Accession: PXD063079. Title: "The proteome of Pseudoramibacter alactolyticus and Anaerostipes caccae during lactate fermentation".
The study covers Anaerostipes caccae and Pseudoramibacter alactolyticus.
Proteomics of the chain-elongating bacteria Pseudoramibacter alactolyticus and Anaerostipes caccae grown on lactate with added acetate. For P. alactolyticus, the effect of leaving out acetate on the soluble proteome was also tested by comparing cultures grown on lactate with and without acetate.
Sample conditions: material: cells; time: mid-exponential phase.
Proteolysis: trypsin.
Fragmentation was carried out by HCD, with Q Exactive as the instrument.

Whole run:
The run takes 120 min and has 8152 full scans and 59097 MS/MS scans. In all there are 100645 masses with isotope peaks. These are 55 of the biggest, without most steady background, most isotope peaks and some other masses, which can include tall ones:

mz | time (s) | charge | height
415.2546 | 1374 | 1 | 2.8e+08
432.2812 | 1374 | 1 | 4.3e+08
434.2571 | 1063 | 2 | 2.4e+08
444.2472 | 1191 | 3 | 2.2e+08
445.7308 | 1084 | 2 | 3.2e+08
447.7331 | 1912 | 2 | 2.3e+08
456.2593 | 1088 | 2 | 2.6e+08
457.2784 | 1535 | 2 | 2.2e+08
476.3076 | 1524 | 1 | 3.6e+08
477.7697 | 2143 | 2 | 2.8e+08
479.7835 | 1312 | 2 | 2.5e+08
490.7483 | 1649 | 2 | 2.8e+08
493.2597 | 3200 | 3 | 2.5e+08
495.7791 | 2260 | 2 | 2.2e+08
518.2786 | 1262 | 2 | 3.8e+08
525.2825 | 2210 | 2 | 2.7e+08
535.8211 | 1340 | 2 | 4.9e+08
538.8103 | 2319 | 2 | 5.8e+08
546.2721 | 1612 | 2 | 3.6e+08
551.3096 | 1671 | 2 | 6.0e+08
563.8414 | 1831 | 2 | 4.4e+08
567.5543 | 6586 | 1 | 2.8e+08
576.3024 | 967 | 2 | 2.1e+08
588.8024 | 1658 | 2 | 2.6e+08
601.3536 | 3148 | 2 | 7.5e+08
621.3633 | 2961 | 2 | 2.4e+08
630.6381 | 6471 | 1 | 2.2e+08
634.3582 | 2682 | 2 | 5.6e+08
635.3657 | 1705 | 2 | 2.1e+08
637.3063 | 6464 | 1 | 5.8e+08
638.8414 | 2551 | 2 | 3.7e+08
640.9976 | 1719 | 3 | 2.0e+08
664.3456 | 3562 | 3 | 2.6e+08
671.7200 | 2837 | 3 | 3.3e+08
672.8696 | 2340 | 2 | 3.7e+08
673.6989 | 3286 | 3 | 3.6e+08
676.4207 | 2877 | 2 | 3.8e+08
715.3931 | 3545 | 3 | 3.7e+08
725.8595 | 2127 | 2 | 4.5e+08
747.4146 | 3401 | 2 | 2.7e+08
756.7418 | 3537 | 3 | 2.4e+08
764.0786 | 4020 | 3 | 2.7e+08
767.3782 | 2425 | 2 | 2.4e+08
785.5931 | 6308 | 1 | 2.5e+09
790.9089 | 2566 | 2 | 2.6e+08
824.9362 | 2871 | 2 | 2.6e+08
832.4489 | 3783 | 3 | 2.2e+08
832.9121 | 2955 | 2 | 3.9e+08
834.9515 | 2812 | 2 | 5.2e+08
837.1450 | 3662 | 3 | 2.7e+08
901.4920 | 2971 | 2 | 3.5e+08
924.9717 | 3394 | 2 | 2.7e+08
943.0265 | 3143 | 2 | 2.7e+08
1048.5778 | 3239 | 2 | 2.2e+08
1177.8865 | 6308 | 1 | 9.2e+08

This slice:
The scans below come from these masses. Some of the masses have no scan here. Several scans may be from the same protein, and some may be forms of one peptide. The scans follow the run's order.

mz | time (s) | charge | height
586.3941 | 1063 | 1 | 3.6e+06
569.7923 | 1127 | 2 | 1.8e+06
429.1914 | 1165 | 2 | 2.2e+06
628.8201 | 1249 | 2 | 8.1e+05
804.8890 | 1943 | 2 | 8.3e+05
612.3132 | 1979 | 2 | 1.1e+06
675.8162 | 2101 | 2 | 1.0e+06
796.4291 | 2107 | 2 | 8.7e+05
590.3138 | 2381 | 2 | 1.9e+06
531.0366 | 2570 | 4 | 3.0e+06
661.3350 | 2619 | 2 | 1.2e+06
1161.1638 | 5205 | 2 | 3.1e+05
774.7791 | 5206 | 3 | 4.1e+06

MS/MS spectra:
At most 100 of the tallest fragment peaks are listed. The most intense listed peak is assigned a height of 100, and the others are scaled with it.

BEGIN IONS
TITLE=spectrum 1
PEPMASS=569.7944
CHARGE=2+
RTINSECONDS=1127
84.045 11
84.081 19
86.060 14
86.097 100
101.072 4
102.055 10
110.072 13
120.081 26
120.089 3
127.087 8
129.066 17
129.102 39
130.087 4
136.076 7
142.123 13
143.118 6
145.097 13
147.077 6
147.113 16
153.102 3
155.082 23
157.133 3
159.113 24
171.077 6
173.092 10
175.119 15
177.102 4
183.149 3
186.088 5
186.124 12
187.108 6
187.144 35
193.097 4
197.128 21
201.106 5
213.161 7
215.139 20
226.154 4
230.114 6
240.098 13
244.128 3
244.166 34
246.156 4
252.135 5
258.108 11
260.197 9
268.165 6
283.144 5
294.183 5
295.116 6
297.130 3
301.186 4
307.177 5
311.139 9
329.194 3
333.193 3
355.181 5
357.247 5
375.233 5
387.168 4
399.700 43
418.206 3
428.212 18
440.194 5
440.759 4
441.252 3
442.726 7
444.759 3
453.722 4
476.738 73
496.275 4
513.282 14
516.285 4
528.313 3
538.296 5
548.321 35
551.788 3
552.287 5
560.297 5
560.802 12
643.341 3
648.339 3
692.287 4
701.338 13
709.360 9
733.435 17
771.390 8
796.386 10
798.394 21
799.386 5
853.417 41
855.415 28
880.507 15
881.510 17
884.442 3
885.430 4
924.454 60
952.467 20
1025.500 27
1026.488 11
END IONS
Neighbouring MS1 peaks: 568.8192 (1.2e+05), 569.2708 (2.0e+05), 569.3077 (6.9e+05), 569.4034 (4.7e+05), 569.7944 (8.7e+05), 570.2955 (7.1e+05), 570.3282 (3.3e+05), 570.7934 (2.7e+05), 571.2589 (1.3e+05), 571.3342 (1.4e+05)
Likeliest peptide: ITAGSGNYSIR
Match probability: 0.90
Fragment assignments: 86.097 -> L/I immonium | 136.076 -> Y immonium | 175.119 -> y1 | 187.144 -> a2 | 197.128 -> b2-H2O | 215.139 -> b2 | 230.114 -> internal-TAG | 268.165 -> b3-H2O | 355.181 -> y6++ | 375.233 -> y3 | 418.206 -> y8-H2O++ | 453.722 -> y9-H2O++ | 538.296 -> y4 | 709.360 -> y6 | 796.386 -> y7 | 853.417 -> y8 | 924.454 -> y9 | 1025.500 -> y10

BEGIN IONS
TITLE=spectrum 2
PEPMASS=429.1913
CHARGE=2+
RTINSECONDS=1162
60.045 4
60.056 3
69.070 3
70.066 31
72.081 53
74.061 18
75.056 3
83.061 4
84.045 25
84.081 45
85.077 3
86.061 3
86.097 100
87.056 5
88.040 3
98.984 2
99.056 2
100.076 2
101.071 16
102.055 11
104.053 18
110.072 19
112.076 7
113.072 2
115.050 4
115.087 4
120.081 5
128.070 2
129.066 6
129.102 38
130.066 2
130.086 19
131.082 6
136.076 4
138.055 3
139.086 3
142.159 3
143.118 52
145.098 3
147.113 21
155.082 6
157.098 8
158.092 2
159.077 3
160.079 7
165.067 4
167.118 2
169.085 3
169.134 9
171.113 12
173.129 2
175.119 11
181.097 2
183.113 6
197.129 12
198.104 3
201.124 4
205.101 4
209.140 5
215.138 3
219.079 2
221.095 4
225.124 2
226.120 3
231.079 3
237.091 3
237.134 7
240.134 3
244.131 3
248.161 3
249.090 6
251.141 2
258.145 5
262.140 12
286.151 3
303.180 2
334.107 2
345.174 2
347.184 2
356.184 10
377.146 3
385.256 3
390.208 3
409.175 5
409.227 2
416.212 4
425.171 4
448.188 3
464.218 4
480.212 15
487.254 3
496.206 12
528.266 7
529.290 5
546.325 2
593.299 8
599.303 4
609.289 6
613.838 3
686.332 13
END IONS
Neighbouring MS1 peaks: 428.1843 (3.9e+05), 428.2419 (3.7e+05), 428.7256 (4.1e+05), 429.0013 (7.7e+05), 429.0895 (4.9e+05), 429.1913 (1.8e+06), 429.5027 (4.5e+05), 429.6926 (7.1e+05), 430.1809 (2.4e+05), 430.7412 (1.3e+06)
Likeliest peptide: no reliable match

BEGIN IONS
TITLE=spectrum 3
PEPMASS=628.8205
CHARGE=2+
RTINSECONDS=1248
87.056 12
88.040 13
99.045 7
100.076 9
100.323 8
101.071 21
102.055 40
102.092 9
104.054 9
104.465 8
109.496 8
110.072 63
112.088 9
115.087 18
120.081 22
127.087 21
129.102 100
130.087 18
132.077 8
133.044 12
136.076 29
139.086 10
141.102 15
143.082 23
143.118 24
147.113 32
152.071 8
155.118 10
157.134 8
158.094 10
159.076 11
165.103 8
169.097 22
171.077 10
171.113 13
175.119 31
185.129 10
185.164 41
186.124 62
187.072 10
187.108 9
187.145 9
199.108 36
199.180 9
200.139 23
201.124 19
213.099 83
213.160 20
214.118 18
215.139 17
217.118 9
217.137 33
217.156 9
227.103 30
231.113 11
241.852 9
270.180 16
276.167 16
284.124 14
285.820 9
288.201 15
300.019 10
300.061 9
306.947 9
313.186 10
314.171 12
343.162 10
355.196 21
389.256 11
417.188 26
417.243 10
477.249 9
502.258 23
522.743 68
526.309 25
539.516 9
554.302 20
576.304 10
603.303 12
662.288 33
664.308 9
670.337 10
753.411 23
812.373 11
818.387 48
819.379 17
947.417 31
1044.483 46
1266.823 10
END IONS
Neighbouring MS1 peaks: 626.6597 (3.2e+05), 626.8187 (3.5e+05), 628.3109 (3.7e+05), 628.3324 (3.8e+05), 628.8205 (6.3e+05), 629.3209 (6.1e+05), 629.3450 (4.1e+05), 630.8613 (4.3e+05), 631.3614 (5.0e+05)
Likeliest peptide: VLPEGVC[+57.0215]PETR
Match probability: 0.99
Fragment assignments: 102.055 -> E immonium | 112.088 -> R-NH3 immonium | 133.044 -> C(cam) immonium | 158.094 -> y1-NH3 | 175.119 -> y1 | 185.164 -> a2 | 213.160 -> b2 | 276.167 -> y2 | 284.124 -> internal-PEG | 502.258 -> y4 | 522.743 -> y9++ | 662.288 -> y5 | 818.387 -> y7 | 947.417 -> y8 | 1044.483 -> y9

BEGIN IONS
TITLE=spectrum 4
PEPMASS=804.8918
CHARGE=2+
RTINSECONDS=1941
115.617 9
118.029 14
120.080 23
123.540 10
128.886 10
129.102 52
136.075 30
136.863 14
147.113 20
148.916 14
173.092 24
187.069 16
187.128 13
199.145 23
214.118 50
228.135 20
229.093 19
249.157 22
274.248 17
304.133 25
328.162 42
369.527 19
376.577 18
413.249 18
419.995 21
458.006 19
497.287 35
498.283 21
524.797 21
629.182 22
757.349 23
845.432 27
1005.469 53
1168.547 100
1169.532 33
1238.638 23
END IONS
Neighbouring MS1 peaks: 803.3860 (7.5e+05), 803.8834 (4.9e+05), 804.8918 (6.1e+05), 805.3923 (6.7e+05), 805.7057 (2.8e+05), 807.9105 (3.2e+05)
Likeliest peptide: VNNLYC[+57.0215]EVNENIK
Match probability: 0.99
Fragment assignments: 129.102 -> y1-H2O | 136.075 -> Y immonium | 147.113 -> y1 | 214.118 -> b2 | 328.162 -> b3 | 845.432 -> y7 | 1005.469 -> y8

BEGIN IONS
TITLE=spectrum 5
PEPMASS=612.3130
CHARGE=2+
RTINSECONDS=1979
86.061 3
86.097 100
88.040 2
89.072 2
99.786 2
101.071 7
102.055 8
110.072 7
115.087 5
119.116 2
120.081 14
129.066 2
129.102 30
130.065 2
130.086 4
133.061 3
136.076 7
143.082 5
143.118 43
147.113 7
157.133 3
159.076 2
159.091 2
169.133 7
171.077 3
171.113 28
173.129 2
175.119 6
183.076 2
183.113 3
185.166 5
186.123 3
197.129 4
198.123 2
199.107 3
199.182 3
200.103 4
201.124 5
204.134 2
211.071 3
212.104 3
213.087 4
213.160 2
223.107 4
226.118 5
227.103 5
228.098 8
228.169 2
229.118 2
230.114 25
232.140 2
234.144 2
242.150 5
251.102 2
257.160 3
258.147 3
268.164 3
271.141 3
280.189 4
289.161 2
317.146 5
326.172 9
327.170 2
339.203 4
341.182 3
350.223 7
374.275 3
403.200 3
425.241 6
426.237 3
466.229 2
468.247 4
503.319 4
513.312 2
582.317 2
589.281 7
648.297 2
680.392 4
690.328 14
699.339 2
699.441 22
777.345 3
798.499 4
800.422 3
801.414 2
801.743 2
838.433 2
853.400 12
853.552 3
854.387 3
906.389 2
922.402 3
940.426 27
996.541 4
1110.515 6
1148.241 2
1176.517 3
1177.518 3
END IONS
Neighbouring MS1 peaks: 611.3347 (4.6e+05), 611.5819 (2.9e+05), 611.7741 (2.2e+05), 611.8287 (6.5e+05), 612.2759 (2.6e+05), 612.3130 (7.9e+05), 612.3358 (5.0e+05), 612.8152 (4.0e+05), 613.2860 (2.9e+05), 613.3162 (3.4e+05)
Likeliest peptide: LGISYTWNNR
Match probability: 0.99
Fragment assignments: 86.097 -> L/I immonium | 136.076 -> Y immonium | 143.118 -> a2 | 159.091 -> W immonium | 171.113 -> b2 | 173.129 -> internal-IS-CO | 175.119 -> y1 | 183.113 -> internal-IS-H2O | 201.124 -> internal-IS | 223.107 -> internal-SY-CO | 251.102 -> internal-SY | 258.147 -> internal-GIS | 289.161 -> y2 | 403.200 -> y3 | 589.281 -> y4 | 690.328 -> y5 | 853.400 -> y6 | 922.402 -> y7-H2O | 940.426 -> y7 | 1110.515 -> y9

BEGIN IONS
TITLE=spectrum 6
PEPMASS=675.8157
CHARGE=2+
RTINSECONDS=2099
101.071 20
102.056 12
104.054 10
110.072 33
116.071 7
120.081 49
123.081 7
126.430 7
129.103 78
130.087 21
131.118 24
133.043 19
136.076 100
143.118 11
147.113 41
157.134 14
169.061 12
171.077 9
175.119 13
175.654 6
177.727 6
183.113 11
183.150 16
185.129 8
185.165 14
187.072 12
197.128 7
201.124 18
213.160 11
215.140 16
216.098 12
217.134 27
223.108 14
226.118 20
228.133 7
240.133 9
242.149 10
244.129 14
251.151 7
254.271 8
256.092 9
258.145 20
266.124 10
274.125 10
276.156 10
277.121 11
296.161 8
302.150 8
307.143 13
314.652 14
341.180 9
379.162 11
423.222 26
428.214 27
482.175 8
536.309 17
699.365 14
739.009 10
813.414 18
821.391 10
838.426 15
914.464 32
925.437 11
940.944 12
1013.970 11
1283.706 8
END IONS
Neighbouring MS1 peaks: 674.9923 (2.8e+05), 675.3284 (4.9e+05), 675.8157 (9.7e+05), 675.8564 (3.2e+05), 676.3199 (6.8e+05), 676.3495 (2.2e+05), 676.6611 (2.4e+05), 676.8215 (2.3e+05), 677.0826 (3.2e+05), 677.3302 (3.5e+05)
Likeliest peptide: EGSYTNYLFEK
Match probability: 0.99
Fragment assignments: 102.056 -> a1 | 120.081 -> F immonium | 129.103 -> y1-H2O | 130.087 -> y1-NH3 | 136.076 -> Y immonium | 147.113 -> y1 | 169.061 -> b2-H2O | 187.072 -> b2 | 256.092 -> b3-H2O | 258.145 -> y2-H2O | 276.156 -> y2 | 379.162 -> internal-YTN | 423.222 -> y3 | 536.309 -> y4 | 699.365 -> y5 | 813.414 -> y6 | 914.464 -> y7

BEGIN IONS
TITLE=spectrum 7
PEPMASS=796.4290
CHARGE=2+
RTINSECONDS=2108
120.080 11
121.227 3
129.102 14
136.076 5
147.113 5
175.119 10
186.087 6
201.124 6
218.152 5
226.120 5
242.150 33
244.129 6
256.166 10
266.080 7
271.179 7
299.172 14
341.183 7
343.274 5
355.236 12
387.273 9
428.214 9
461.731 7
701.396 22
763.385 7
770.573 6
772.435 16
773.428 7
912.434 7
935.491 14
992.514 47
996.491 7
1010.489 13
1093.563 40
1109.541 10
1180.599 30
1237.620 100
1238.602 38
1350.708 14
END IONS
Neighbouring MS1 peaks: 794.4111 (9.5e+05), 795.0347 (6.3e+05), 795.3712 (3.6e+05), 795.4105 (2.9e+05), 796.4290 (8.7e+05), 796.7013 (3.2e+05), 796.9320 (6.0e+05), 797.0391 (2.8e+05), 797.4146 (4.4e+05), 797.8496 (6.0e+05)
Likeliest peptide: AGIIGSTGYAGQELVR
Match probability: 0.99
Fragment assignments: 136.076 -> Y immonium | 175.119 -> y1 | 186.087 -> internal-GQ | 242.150 -> b3 | 355.236 -> b4 | 387.273 -> y3 | 428.214 -> internal-GQEL | 701.396 -> y6 | 772.435 -> y7 | 935.491 -> y8 | 992.514 -> y9 | 1093.563 -> y10 | 1180.599 -> y11 | 1237.620 -> y12 | 1350.708 -> y13

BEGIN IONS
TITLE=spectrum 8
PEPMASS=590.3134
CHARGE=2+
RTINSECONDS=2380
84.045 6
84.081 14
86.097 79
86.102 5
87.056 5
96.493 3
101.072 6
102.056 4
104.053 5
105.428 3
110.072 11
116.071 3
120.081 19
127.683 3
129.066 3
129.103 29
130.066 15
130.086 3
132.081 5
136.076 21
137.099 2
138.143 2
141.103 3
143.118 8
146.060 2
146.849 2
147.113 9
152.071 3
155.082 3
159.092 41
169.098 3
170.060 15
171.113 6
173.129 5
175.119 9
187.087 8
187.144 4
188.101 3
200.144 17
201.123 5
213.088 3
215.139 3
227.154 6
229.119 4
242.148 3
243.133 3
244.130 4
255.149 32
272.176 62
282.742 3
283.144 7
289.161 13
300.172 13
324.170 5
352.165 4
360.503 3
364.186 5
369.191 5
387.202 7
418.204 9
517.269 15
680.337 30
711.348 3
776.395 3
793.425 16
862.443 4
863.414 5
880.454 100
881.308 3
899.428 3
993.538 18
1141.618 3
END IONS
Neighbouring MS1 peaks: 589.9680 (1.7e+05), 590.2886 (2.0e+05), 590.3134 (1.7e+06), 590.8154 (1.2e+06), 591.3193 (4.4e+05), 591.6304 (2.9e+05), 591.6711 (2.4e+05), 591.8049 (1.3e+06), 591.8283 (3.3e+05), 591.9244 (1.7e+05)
Likeliest peptide: WLSLYVENR
Match probability: 0.99
Fragment assignments: 84.045 -> E-H2O immonium | 86.097 -> L/I immonium | 87.056 -> N immonium | 102.056 -> E immonium | 136.076 -> Y immonium | 159.092 -> W immonium | 173.129 -> internal-LS-CO | 175.119 -> y1 | 201.123 -> internal-LS | 229.119 -> internal-VE | 272.176 -> a2 | 289.161 -> y2 | 300.172 -> b2 | 364.186 -> internal-SLY | 369.191 -> b3-H2O | 387.202 -> b3 | 418.204 -> y3 | 517.269 -> y4 | 680.337 -> y5 | 776.395 -> y6-NH3 | 793.425 -> y6 | 862.443 -> y7-H2O | 863.414 -> y7-NH3 | 880.454 -> y7 | 993.538 -> y8

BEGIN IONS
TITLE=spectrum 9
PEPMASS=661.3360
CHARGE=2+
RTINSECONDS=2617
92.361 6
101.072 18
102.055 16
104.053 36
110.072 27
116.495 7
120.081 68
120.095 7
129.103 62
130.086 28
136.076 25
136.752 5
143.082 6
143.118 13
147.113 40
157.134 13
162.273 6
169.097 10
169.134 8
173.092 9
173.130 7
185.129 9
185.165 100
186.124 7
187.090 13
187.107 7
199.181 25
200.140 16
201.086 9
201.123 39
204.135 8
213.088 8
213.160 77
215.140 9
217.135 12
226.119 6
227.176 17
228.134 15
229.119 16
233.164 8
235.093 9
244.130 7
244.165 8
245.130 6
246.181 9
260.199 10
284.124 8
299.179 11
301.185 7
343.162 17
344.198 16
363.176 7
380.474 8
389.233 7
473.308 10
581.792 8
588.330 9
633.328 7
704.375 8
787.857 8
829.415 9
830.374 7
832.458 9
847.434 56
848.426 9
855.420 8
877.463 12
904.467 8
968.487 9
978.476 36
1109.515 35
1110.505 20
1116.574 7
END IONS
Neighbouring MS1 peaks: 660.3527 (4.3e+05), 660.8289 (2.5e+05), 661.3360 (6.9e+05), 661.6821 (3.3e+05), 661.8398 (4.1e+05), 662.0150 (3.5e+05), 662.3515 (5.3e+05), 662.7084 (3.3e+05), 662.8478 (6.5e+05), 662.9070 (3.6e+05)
Likeliest peptide: VIMMGAMDNLVK
Match probability: 0.90
Fragment assignments: 104.053 -> M immonium | 129.103 -> y1-H2O | 130.086 -> y1-NH3 | 147.113 -> y1 | 185.165 -> a2 | 213.160 -> b2 | 246.181 -> y2 | 343.162 -> internal-DNL | 344.198 -> b3 | 473.308 -> y4 | 588.330 -> y5 | 829.415 -> y8-H2O | 847.434 -> y8 | 978.476 -> y9 | 1109.515 -> y10

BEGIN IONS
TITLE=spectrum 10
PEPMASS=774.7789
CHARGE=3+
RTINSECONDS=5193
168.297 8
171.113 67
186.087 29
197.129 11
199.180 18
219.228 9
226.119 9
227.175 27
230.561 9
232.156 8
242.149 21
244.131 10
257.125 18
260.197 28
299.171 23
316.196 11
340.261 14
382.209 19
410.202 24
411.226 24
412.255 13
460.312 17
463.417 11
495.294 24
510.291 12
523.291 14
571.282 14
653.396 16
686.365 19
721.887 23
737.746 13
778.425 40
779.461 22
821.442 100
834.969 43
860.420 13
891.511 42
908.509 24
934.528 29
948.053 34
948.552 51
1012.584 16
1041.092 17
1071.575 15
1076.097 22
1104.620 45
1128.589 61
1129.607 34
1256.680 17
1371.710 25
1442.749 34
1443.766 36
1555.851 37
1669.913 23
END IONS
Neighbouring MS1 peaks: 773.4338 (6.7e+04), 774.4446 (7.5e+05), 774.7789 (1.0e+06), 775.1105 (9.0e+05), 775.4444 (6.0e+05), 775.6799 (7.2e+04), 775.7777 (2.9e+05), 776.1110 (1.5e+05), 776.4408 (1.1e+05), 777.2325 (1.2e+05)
Likeliest peptide: LGAGQLLLLADKGYETFASLIK selected as M+1
Match probability: 0.99
Fragment assignments: 171.113 -> b2 | 186.087 -> internal-GQ | 199.180 -> internal-LL-CO | 227.175 -> internal-LL | 242.149 -> b3 | 244.131 -> internal-DK | 257.125 -> internal-AGQ | 260.197 -> y2 | 299.171 -> b4 | 340.261 -> internal-LLL | 410.202 -> b5-NH3 | 412.255 -> internal-GQLL | 460.312 -> y4 | 523.291 -> b6-NH3 | 653.396 -> b7 | 686.365 -> y12++ | 721.887 -> y13++ | 778.425 -> y14++ | 779.461 -> y7 | 834.969 -> y15++ | 891.511 -> y16++ | 908.509 -> y8 | 948.053 -> y17++ | 948.552 -> y17++ 13C | 1071.575 -> y9 | 1076.097 -> y20++ | 1104.620 -> y21++ | 1128.589 -> y10 | 1256.680 -> y11 | 1371.710 -> y12 | 1442.749 -> y13 | 1555.851 -> y14

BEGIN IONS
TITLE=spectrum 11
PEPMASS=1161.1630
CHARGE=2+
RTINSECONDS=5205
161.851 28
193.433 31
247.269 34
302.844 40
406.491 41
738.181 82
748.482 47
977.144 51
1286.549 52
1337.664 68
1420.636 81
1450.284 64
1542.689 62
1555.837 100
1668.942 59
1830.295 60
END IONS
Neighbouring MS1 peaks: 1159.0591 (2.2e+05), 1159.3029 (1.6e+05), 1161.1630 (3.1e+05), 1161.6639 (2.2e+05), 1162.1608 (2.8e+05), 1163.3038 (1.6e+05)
Likeliest peptide: LGAGQLLLLADKGYETFASLIK
Match probability: 0.55
Not ruled out: something unlisted, probability 0.45
Fragment assignments: 748.482 -> b8-H2O | 1555.837 -> y14 | 1668.942 -> y15

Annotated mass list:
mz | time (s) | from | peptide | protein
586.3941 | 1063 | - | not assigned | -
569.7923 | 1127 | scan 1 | ITAGSGNYSIR | N-acetylmuramoyl-L-alanine amidase (B0MCD8)
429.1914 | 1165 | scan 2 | not assigned | -
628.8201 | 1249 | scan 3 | VLPEGVC[+57.0215]PETR | argC
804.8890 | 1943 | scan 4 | VNNLYC[+57.0215]EVNENIK | argC
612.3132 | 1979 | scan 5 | LGISYTWNNR | N-acetylmuramoyl-L-alanine amidase (B0MCD8)
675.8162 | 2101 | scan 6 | EGSYTNYLFEK | hisE
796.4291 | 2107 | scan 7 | AGIIGSTGYAGQELVR | argC
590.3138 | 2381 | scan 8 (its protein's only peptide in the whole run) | WLSLYVENR | ilvN (rests on one peptide)
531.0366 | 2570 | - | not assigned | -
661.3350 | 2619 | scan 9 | VIMMGAMDNLVK | argC
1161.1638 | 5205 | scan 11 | LGAGQLLLLADKGYETFASLIK (uncertain) | hisE, if the peptide is right
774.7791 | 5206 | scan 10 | LGAGQLLLLADKGYETFASLIK selected as M+1 | hisE

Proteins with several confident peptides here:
- Scans 1 and 5: 2 peptides of N-acetylmuramoyl-L-alanine amidase (ANACAC_01230, B0MCD8, Anaerostipes caccae). These scans cover residues 138-147 and 183-193 of its 473 residues.
- Scans 3, 4, 7 and 9: 4 peptides of N-acetyl-gamma-glutamyl-phosphate reductase (argC, B0MCF8, Anaerostipes caccae). These scans cover residues 20-35, 206-218, 291-301 and 322-333 of its 362 residues.
- Scans 6 and 10: 2 peptides of Histidine biosynthesis bifunctional protein HisIE (hisE, B0MDQ3, Anaerostipes caccae). These scans cover residues 124-145 and 341-351 of its 412 residues. Scan 11 may belong here too.